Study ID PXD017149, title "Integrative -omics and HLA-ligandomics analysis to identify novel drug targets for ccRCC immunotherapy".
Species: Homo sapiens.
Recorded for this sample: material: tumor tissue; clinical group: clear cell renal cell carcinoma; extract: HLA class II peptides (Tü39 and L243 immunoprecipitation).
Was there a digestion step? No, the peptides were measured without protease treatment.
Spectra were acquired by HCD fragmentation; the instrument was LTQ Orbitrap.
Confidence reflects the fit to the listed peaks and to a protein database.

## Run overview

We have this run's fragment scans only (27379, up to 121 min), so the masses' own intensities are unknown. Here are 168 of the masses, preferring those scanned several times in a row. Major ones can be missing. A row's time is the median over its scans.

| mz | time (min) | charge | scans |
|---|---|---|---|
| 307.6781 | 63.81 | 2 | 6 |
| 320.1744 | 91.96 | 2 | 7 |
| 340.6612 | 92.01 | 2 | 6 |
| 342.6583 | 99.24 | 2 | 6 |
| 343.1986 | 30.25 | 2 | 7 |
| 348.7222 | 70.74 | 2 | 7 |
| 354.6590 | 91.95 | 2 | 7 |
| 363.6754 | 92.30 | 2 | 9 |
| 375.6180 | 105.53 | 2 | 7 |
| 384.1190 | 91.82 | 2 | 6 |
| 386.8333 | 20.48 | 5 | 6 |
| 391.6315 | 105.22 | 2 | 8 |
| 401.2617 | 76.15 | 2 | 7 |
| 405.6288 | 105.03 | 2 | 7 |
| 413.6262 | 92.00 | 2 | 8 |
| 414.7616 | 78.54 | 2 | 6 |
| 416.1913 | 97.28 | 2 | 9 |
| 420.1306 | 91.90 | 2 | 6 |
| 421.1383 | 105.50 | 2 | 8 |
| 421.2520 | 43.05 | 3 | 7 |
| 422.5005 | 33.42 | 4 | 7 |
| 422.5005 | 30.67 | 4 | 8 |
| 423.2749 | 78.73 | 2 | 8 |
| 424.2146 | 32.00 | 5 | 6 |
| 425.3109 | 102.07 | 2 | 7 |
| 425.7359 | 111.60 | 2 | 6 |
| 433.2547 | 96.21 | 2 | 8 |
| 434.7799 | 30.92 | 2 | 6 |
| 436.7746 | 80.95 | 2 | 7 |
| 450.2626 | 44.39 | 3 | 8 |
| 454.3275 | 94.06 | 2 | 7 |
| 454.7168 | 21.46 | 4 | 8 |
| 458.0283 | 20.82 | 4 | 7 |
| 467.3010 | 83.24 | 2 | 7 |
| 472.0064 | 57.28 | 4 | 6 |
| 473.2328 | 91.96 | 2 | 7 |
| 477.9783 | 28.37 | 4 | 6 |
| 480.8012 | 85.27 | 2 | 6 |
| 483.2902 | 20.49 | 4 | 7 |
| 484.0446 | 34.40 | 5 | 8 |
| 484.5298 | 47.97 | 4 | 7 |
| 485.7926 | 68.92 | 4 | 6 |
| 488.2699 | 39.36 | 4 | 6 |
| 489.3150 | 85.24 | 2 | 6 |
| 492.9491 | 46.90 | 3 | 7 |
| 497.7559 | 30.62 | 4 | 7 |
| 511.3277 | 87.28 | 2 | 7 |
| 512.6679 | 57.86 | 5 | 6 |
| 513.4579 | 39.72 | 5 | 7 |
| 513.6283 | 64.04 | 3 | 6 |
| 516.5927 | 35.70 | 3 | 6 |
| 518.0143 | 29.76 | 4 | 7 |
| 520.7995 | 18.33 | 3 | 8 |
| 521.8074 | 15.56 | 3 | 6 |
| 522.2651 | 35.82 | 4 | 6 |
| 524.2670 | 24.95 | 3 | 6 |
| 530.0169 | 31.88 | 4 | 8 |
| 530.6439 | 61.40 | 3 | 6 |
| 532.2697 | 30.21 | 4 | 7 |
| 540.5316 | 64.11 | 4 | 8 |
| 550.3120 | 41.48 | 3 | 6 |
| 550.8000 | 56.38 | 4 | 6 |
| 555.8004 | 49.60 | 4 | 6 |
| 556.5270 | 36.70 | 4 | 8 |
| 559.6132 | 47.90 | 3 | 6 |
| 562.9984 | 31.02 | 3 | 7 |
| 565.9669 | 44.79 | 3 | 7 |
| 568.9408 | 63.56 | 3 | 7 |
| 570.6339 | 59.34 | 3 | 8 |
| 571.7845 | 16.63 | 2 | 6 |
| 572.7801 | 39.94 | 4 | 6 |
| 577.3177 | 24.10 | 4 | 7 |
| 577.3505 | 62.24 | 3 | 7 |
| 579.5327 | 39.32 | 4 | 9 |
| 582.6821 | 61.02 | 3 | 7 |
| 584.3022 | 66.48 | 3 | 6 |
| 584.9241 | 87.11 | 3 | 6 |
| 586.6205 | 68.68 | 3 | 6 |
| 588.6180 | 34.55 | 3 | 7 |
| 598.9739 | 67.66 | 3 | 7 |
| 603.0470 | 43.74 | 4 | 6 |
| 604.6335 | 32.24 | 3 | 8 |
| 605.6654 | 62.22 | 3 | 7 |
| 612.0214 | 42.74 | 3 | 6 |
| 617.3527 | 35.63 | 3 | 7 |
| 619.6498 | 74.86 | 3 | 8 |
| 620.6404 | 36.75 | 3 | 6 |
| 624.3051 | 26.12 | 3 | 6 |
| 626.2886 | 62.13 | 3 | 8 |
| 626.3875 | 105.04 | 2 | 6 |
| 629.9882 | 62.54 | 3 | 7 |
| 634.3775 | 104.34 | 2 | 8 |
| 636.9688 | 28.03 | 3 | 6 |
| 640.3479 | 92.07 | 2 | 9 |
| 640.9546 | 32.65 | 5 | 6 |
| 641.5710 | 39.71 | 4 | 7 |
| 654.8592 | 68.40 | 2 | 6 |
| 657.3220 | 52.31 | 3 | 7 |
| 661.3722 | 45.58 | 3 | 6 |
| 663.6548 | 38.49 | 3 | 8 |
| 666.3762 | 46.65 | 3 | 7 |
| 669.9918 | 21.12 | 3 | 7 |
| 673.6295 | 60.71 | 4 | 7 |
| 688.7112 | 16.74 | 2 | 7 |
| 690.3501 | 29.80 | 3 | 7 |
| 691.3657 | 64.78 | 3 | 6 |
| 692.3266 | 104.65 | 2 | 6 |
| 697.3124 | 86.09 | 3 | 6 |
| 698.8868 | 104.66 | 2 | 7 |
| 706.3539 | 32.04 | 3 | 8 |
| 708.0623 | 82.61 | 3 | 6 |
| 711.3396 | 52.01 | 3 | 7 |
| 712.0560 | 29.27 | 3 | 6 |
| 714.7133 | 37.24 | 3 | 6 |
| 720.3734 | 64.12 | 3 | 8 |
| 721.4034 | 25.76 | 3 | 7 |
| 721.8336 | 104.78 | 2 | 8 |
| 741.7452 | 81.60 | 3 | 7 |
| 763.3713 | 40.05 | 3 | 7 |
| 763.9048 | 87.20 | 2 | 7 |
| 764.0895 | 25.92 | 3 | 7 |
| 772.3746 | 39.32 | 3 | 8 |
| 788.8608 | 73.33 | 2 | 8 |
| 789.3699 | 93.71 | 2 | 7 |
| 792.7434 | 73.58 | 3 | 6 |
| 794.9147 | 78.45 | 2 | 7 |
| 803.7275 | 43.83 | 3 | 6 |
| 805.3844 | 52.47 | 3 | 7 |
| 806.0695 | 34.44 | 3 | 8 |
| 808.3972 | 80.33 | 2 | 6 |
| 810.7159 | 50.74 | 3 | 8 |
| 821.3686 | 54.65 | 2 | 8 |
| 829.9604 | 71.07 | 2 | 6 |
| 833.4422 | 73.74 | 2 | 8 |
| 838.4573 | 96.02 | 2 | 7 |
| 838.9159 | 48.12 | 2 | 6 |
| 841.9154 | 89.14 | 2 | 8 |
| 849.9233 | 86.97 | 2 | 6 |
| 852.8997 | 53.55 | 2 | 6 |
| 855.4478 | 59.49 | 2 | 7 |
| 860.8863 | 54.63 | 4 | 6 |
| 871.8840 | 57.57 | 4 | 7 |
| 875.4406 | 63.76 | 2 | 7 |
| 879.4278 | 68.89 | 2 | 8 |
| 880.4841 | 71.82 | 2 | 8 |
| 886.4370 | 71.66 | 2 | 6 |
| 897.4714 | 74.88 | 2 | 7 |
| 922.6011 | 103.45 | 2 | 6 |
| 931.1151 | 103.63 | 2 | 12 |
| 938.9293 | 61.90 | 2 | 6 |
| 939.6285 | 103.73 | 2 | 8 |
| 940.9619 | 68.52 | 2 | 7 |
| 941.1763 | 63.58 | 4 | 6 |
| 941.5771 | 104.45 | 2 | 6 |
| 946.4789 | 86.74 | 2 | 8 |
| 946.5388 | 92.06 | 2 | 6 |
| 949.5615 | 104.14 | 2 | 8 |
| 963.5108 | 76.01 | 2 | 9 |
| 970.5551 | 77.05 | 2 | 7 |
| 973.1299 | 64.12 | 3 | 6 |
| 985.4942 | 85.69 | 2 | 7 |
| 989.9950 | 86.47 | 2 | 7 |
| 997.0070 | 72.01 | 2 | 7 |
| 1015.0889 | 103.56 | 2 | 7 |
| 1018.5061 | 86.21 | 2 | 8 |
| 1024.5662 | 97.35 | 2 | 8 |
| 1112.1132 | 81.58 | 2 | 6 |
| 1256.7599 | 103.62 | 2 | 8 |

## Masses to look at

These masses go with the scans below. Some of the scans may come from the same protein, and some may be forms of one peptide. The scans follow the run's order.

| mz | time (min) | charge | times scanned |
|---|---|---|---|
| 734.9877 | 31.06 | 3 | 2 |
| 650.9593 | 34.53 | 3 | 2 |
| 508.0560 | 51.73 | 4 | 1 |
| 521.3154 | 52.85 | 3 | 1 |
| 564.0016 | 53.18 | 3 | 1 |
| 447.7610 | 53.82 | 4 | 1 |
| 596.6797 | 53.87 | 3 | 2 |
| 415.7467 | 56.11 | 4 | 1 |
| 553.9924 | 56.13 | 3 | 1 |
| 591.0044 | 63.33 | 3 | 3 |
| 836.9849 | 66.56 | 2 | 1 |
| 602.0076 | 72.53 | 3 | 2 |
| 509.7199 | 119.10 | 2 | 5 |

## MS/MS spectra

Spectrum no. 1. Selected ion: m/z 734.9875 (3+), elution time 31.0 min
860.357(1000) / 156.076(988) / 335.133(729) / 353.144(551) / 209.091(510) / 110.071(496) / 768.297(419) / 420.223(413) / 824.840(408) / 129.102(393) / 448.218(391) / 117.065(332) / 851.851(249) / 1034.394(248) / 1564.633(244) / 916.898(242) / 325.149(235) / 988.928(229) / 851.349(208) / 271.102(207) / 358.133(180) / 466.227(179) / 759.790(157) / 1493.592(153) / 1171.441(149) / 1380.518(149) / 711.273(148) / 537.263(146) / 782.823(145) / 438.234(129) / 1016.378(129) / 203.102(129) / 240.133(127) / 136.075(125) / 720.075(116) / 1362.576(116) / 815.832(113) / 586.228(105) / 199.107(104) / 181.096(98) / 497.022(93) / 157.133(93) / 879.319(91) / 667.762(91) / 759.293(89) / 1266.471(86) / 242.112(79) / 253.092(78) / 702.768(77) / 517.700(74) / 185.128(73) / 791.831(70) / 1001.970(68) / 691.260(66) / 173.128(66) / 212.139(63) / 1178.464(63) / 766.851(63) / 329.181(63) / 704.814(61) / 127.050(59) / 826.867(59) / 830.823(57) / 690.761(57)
First choice: EPGSIALNSYHSRNCSESDH - secure
Marked peaks:
110.071: imm(H)
127.050: y2-18^2
136.075: imm(Y)
156.076: y1
157.133: int. IA-28
185.128: int. IA
199.107: a2
209.091: b2-18
242.112: int. PGS
253.092: y2-18
271.102: y2
329.181: int. GSIA
353.144: b4-18
358.133: y3
466.227: b5-18
517.700: y9^2
537.263: b6-18
586.228: y10^2
667.762: y11^2
702.768: y12-17^2
711.273: y12^2
759.293: y13-18^2
759.790: y13-17^2
768.297: y13^2
815.832: y14-18^2
824.840: y14^2
851.349: y15-18^2
851.851: y15-17^2
860.357: y15^2
916.898: y16^2
988.928: y18^2
1016.378: y9-18
1034.394: y9
1171.441: y10

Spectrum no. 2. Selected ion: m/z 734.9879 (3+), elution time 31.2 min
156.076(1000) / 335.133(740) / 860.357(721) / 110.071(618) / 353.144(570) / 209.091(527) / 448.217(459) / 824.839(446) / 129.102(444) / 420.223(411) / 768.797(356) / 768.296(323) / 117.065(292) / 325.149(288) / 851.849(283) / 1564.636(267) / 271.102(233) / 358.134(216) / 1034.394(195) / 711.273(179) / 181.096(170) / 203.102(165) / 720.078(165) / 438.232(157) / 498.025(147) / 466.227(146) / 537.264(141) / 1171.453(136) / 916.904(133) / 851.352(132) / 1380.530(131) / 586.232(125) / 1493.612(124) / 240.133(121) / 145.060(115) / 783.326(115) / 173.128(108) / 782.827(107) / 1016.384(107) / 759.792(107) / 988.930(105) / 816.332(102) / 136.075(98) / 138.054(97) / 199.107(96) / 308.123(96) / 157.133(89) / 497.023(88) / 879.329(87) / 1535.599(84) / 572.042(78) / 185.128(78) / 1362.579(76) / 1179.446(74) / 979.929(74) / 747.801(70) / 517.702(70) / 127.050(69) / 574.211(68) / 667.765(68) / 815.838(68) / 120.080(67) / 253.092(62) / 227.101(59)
The same precursor as scan 1 and at about the same time. The peaks in common include scan 1's y10^2, y11^2, y12^2, y13^2, y14^2, y15^2, y16^2 and y18^2.
First choice: EPGSIALNSYHSRNCSESDH - secure
Marked peaks:
110.071: imm(H)
117.065: int. GS-28
127.050: y2-18^2
136.075: imm(Y)
145.060: int. GS
156.076: y1
157.133: int. IA-28
185.128: int. IA
199.107: a2
209.091: b2-18
227.101: b2
253.092: y2-18
271.102: y2
353.144: b4-18
358.134: y3
466.227: b5-18
517.702: y9^2
537.264: b6-18
574.211: y5
586.232: y10^2
667.765: y11^2
711.273: y12^2
759.792: y13-17^2
768.296: y13^2
768.797: y13^2 M+1
815.838: y14-18^2
816.332: y14-17^2
824.839: y14^2
851.352: y15-18^2
851.849: y15-17^2
860.357: y15^2
916.904: y16^2
979.929: y18-18^2
988.930: y18^2
1016.384: y9-18
1034.394: y9
1171.453: y10
1535.599: y13

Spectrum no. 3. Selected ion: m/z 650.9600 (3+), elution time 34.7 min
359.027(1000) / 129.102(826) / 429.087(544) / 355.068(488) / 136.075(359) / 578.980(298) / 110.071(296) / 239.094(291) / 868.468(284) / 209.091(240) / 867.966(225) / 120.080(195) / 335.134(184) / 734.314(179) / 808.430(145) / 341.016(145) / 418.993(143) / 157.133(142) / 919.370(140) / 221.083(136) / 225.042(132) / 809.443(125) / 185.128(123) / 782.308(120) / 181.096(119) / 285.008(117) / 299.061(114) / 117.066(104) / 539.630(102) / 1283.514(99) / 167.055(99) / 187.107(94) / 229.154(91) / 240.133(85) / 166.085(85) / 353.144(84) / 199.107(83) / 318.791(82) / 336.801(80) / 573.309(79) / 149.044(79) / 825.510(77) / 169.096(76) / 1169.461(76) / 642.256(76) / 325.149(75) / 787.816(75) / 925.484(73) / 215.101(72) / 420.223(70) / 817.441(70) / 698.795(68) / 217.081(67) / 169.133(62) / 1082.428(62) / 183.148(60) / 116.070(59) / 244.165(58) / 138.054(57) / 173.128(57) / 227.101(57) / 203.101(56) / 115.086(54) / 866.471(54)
Compared with scan 1, this peptide measures about 252.08 Da lighter. Moved by the same mass, divided by the ion's charge: scan 1's y9 to 782.308 (y7 here), y10 to 919.370 (y8 here), y13^2 to 642.256 (y11^2 here), y14^2 to 698.795 (y12^2 here), y15^2 to 734.314 (y13^2 here).
First choice: EPGSIALNSYHSRNCSES - probable
Marked peaks:
110.071: imm(H)
136.075: imm(Y)
199.107: a2
209.091: b2-18
217.081: y2-18
227.101: b2
353.144: b4-18
642.256: y11^2
698.795: y12^2
734.314: y13^2
782.308: y7
919.370: y8
1082.428: y9
1169.461: y10
1283.514: y11

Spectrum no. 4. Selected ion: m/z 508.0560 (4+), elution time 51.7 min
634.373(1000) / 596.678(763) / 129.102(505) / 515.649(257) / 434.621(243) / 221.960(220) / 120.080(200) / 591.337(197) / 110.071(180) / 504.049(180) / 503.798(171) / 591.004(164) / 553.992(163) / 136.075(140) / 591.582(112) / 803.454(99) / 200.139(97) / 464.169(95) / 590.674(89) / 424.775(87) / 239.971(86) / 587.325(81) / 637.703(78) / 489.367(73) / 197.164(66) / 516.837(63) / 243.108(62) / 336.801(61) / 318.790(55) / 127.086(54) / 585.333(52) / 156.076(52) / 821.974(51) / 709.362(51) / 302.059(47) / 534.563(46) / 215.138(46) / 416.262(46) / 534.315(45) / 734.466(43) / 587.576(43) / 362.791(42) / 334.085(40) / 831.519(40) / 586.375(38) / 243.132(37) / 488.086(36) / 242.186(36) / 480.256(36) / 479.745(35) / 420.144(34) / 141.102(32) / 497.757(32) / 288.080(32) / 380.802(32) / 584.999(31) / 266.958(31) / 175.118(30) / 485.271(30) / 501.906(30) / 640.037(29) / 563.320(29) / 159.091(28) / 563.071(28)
First choice: KLQDNELRALPPLRLPR - secure
Marked peaks:
175.118: y1
215.138: int. EL-28
242.186: b2
243.132: int. EL
416.262: y7-17^2
424.775: y7^2
434.621: y11^3
485.271: b4
503.798: prec-17^4
504.049: prec-17^4 M+1
515.649: y13^3
516.837: y9^2
553.992: y14^3
586.375: y10-17^2
591.337: b10^2
596.678: y15^3
634.373: y16^3
734.466: y6-17
821.974: y14-17^2
831.519: y7-17

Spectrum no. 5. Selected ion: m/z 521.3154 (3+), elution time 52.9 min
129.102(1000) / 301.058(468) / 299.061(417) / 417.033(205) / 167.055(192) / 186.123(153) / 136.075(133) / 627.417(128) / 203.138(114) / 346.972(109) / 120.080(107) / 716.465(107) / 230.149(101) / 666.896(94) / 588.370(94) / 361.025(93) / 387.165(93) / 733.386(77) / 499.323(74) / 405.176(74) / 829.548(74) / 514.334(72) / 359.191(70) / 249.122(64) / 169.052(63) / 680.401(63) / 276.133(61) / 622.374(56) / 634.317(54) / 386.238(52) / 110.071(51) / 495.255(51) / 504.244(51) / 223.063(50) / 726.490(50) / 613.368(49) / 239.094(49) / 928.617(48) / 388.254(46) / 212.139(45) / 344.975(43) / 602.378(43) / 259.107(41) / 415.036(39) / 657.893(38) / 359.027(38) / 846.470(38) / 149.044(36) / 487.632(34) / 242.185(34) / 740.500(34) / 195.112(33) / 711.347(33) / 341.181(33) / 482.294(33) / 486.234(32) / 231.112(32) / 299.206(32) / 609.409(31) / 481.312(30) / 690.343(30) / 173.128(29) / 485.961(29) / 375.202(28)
First choice: TKEFQVLKSLGKLA - secure
Marked peaks:
120.080: imm(F)
203.138: y2
212.139: b2-18
230.149: b2
299.206: int. LGK
341.181: b3-18
359.191: b3
375.202: int. FQV
386.238: int. KSLG
387.165: int. EFQ-18
388.254: y4
405.176: int. EFQ
487.632: y13^3
504.244: int. EFQV
588.370: y6
602.378: y11^2
634.317: b5
657.893: y12-18^2
666.896: y12^2
680.401: b12^2
716.465: y7
733.386: b6
829.548: y8
846.470: b7
928.617: y9

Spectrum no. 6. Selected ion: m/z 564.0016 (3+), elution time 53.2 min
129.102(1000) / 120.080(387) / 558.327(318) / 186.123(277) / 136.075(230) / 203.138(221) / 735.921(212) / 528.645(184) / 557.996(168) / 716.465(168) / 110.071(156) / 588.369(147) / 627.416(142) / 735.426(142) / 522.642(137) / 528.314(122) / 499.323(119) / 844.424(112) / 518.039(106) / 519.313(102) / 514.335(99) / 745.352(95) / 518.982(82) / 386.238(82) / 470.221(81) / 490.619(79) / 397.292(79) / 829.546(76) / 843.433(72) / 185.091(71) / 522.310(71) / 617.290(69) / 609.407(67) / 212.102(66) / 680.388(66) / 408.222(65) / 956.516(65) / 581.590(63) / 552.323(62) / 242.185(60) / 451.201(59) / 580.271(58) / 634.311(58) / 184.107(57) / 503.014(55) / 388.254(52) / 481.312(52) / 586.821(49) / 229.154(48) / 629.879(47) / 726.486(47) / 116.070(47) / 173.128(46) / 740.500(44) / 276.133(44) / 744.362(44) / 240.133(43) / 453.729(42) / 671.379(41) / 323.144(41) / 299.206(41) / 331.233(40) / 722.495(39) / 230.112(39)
Relative to scan 5, the neutral mass is about 128.06 Da heavier. The peaks in common include that scan's y2, y4, y6, y7 and y8.
First choice: QTKEFQVLKSLGKLA - secure
Marked peaks:
120.080: imm(F)
203.138: y2
212.102: b2-18
230.112: b2
299.206: int. LGK
331.233: y3
386.238: int. KSLG
388.254: y4
470.221: b4-17
557.996: prec-18^3
558.327: prec-17^3
586.821: b10-17^2
588.369: y6
617.290: b5-17
634.311: b5
671.379: b12-18^2
680.388: b12^2
716.465: y7
735.426: b13-18^2
735.921: b13-17^2
744.362: b6-18
745.352: b6-17
829.546: y8
843.433: b7-18
844.424: b7-17
956.516: b8-18

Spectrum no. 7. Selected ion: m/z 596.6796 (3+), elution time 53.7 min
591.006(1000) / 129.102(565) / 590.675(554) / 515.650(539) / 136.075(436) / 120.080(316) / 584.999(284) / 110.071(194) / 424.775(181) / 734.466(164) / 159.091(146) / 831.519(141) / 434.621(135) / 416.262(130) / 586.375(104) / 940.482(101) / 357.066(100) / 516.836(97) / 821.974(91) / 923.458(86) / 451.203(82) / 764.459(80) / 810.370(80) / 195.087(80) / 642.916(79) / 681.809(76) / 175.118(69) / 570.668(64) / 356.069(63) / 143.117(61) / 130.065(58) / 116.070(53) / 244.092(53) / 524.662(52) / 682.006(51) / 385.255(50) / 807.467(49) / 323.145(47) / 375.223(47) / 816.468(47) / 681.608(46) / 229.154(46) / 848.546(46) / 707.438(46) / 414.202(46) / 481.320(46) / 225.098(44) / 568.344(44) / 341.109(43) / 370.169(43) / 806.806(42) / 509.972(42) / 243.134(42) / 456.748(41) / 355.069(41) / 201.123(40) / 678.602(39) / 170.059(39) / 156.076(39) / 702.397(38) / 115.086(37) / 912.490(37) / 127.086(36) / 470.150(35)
Compared with scan 4, the neutral mass is about 241.18 Da lighter. Shared peaks include scan 4's y1, y7^2, y9^2 and y13^3. Shifted by that mass: scan 4's b4 to 244.092 (b2 here).
First choice: QDNELRALPPLRLPR - probable
Marked peaks:
175.118: y1
243.134: int. EL
244.092: b2
341.109: b3-17
370.169: b6-17^2
385.255: y3
414.202: b7^2
416.262: y7-17^2
424.775: y7^2
470.150: b4-17
481.320: y8^2
515.650: y13^3
516.836: y9^2
586.375: y10-17^2
590.675: prec-18^3
591.006: prec-17^3
642.916: y11-17^2
707.438: y12-17^2
734.466: y6-17
764.459: y13-17^2
810.370: b7-17
821.974: y14-17^2
831.519: y7-17
848.546: y7
912.490: a8
923.458: b8-17
940.482: b8

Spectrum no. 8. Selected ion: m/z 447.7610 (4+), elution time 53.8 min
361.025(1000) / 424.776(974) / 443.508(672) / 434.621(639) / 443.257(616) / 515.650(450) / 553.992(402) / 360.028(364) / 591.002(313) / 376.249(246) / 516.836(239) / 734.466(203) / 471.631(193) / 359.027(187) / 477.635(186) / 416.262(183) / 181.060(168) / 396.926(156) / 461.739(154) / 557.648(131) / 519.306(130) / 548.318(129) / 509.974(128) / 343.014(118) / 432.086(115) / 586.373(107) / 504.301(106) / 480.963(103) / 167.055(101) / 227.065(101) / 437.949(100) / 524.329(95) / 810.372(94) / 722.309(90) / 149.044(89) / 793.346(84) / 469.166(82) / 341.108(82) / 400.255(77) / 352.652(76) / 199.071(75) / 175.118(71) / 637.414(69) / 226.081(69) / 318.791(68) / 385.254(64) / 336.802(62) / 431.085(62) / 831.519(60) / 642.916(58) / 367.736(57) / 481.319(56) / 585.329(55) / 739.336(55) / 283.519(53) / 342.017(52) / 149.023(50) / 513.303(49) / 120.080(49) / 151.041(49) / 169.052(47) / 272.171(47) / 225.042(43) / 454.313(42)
Same neutral mass as scan 7, at another charge and at about the same time. The peaks in common include that scan's y1, y3, y7^2, y8^2, y9^2 and y13^3.
First choice: QDNELRALPPLRLPR - secure
Marked peaks:
175.118: y1
226.081: b2-18
227.065: b2-17
272.171: y2
283.519: y7^3
341.108: b3-17
367.736: y6-17^2
376.249: y6^2
385.254: y3
396.926: y10^3
416.262: y7-17^2
424.776: y7^2
434.621: y11^3
443.257: prec-18^4
443.508: prec-17^4
454.313: int. LRAL
461.739: b8-18^2
469.166: b4-18
477.635: y12^3
481.319: y8^2
515.650: y13^3
516.836: y9^2
524.329: y4-17
553.992: y14^3
586.373: y10-17^2
637.414: y5-17
642.916: y11-17^2
734.466: y6-17
739.336: b6-17
810.372: b7-17
831.519: y7-17

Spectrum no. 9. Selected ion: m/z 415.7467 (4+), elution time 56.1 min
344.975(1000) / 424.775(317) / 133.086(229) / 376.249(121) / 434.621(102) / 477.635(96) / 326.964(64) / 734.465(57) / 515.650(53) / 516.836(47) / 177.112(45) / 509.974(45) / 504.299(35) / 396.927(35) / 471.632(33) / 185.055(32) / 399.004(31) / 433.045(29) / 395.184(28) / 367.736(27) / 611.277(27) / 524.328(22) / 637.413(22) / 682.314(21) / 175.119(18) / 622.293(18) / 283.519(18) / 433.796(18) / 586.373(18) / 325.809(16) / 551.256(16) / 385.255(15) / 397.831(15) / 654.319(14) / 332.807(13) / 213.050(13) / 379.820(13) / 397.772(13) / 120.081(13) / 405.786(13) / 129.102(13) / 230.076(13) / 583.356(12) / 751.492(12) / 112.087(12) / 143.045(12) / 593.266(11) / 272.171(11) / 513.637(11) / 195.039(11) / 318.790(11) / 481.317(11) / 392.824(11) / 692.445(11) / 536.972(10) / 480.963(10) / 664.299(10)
Relative to scan 8, this peptide measures about 128.06 Da lighter. Shared peaks include that scan's y7^2, y7^3, y8^2, y9^2, y10^3, y11^3, y12^3 and y13^3.
First choice: DNELRALPPLRLPR - secure
Marked peaks:
112.087: imm(R-17)
175.119: y1
213.050: b2-17
230.076: b2
272.171: y2
283.519: y7^3
367.736: y6-17^2
376.249: y6^2
385.255: y3
396.927: y10^3
424.775: y7^2
434.621: y11^3
477.635: y12^3
481.317: y8^2
515.650: y13^3
516.836: y9^2
524.328: y4-17
586.373: y10-17^2
611.277: b5-17
637.413: y5-17
682.314: b6-17
734.465: y6-17
751.492: y6

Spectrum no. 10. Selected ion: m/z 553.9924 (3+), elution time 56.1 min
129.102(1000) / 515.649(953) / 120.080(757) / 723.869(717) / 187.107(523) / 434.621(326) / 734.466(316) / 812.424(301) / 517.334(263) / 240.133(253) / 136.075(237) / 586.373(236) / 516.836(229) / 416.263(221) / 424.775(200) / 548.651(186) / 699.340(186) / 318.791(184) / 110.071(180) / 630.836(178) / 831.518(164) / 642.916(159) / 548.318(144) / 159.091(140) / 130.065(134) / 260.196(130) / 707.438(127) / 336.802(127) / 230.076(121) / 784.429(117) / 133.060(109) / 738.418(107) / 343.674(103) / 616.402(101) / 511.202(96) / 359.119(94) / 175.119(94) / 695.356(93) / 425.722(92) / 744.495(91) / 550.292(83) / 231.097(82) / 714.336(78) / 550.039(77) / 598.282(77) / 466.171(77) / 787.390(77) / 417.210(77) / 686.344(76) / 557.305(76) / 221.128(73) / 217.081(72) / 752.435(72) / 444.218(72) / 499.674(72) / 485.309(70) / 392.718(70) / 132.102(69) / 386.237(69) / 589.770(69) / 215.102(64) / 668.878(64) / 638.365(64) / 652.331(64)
Same neutral mass as scan 9, at another charge and at about the same time. Shared peaks include that scan's b2, y1, y7^2, y9^2, y11^3 and y13^3.
First choice: DNELRALPPLRLPR - secure
Marked peaks:
175.119: y1
230.076: b2
359.119: b3
416.263: y7-17^2
424.775: y7^2
434.621: y11^3
515.649: y13^3
516.836: y9^2
517.334: y9^2 M+1
548.318: prec-17^3
548.651: prec-17^3 M+1
586.373: y10-17^2
638.365: b11^2
642.916: y11-17^2
699.340: b6
707.438: y12-17^2
734.466: y6-17
784.429: a7
812.424: b7
831.518: y7-17
Apparently also in the isolation window: DVGEFRAVTELGRPD (3+, m/z 554.28): b2 215.102, y2 231.097, y4 444.218, y5 557.305, y6 686.344, y7 787.390

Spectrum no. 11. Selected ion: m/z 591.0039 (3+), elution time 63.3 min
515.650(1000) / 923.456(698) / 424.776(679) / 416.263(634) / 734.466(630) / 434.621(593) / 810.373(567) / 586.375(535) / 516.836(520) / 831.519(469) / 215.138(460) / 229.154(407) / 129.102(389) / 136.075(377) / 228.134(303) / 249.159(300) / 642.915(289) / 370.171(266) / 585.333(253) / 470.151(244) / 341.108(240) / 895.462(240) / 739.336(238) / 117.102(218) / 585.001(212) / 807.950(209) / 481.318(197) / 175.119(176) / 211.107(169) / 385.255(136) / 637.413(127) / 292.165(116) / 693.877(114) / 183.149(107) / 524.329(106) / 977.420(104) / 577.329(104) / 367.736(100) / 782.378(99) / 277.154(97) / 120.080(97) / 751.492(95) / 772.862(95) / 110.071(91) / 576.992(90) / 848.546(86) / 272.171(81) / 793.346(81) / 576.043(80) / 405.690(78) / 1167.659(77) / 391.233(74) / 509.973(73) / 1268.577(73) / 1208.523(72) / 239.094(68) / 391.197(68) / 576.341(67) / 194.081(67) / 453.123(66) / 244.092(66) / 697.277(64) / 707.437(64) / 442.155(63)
Relative to scan 8, this peptide measures about 17.03 Da lighter. Recurring here: scan 8's y1, y2, y3, y7^2, y8^2, y9^2 and y13^3.
First choice: (pyro)-QDNELRALPPLRLPR - secure
Marked peaks:
175.119: y1
244.092: int. NE
272.171: y2
341.108: b3
367.736: y6-17^2
370.171: b6^2
385.255: y3
405.690: b7^2
416.263: y7-17^2
424.776: y7^2
442.155: a4
453.123: b4-17
470.151: b4
481.318: y8^2
515.650: y13^3
516.836: y9^2
524.329: y4-17
585.001: prec-18^3
585.333: prec-17^3
586.375: y10-17^2
637.413: y5-17
642.915: y11-17^2
693.877: b12^2
707.437: y12-17^2
734.466: y6-17
739.336: b6
751.492: y6
782.378: a7
793.346: b7-17
810.373: b7
831.519: y7-17
848.546: y7
895.462: a8
923.456: b8

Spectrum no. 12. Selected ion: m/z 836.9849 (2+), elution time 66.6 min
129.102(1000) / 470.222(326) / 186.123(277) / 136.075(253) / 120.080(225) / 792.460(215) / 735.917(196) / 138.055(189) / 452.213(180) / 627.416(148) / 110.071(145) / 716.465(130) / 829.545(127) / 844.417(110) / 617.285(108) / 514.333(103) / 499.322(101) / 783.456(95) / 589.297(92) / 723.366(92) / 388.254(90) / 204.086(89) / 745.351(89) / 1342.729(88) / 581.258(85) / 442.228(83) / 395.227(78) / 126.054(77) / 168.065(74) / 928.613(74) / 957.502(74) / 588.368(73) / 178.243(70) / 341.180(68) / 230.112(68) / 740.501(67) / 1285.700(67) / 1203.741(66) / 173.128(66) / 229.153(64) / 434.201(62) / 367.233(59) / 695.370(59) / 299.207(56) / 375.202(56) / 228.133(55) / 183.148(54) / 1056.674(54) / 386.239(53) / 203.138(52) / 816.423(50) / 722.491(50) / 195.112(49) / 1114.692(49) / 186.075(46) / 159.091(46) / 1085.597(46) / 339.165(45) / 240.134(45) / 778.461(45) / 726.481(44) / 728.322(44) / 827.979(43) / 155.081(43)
Against scan 6, the neutral mass is about 17.03 Da lighter. The peaks in common include scan 6's y2, y4, y6, y7 and y8. Shifted by that mass: that scan's b5 to 617.285.
First choice: (pyro)-QTKEFQVLKSLGKLA - secure
Marked peaks:
120.080: imm(F)
203.138: y2
299.207: int. LGK
341.180: b3
375.202: int. FQV
386.239: int. KSLG
388.254: y4
442.228: a4
452.213: b4-18
470.222: b4
588.368: y6
589.297: a5
617.285: b5
716.465: y7
728.322: b6-17
735.917: b13^2
745.351: b6
783.456: b14-18^2
792.460: b14^2
816.423: a7
827.979: prec-18^2
829.545: y8
844.417: b7
928.613: y9
957.502: b8
1056.674: y10
1085.597: b9
1203.741: y11
1285.700: b11
1342.729: b12

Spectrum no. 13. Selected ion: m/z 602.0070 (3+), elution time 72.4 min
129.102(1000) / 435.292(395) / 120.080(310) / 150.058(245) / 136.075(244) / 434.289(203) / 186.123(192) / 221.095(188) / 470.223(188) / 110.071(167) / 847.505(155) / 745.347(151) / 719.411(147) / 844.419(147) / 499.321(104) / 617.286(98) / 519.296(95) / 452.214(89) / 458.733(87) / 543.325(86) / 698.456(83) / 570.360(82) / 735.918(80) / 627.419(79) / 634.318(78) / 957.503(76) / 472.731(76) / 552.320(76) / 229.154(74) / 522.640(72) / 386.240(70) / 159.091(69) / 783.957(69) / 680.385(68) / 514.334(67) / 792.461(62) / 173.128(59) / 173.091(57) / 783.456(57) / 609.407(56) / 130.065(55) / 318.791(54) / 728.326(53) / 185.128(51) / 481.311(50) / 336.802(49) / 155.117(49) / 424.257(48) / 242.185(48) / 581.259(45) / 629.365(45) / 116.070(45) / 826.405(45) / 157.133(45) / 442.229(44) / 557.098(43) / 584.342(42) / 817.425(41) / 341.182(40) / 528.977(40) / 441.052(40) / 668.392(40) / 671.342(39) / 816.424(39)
Relative to scan 12, this peptide measures about 131.04 Da heavier. The peaks in common include scan 12's b3, b4, b5, b6, b7, b8, b13^2 and b14^2. Shifted by that mass: that scan's y4 to 519.296 (y5 here), y6 to 719.411 (y7 here), y7 to 847.505 (y8 here).
First choice: (pyro)-QTKEFQVLKSLGKLAM - secure
Marked peaks:
120.080: imm(F)
150.058: y1
221.095: y2
341.182: b3
386.240: int. KSLG
424.257: y8^2
442.229: a4
452.214: b4-18
470.223: b4
519.296: y5
617.286: b5
719.411: y7
728.326: b6-17
735.918: b13^2
745.347: b6
783.456: b14-18^2
783.957: b14-18^2 M+1
792.461: b14^2
816.424: a7
826.405: b7-18
844.419: b7
847.505: y8
957.503: b8

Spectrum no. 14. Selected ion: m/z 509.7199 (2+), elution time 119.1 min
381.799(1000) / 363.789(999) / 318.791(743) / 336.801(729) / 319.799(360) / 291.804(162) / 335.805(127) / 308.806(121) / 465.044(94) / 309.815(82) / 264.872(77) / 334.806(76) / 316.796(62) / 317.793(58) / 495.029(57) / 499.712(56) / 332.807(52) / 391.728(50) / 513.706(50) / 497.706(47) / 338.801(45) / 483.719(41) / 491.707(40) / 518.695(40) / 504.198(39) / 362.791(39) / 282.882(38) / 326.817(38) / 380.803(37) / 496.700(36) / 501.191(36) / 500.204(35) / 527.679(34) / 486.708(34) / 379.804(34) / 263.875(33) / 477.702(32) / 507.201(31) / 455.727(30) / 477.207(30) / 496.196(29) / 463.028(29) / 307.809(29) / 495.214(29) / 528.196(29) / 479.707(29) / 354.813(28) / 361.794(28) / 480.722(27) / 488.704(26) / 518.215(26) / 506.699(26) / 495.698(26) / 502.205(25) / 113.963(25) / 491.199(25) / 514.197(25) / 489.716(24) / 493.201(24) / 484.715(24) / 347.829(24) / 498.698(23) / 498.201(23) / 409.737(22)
First choice: no reliable match

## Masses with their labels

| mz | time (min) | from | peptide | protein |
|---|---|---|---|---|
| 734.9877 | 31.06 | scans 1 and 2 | EPGSIALNSYHSRNCSESDH | IFNGR1 |
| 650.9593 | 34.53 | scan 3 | EPGSIALNSYHSRNCSES | IFNGR1 |
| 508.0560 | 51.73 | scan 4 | KLQDNELRALPPLRLPR | VASN |
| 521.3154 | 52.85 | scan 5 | TKEFQVLKSLGKLA | ST6GAL1 |
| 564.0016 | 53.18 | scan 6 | QTKEFQVLKSLGKLA | ST6GAL1 |
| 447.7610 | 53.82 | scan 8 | QDNELRALPPLRLPR | VASN |
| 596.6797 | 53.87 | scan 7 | QDNELRALPPLRLPR | VASN |
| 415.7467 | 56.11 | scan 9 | DNELRALPPLRLPR | VASN |
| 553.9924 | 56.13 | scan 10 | DNELRALPPLRLPR | VASN |
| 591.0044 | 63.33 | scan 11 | (pyro)-QDNELRALPPLRLPR | VASN |
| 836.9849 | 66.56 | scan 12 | (pyro)-QTKEFQVLKSLGKLA | ST6GAL1 |
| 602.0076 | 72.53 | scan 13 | (pyro)-QTKEFQVLKSLGKLAM | ST6GAL1 |
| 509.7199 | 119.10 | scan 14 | not assigned | - |

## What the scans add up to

- Scans 1, 2 and 3: 2 peptides of Interferon gamma receptor 1 (IFNGR1, P15260). These scans cover residues 388-407 of its 489 residues.
- Scans 4, 7, 8, 9, 10 and 11: 3 peptides of Vasorin (VASN, Q6EMK4). These scans cover residues 154-170 of its 673 residues.
- Scans 5, 6, 12 and 13: 3 peptides of Beta-galactoside alpha-2,6-sialyltransferase 1 (ST6GAL1, P15907). These scans cover residues 41-56 of its 406 residues.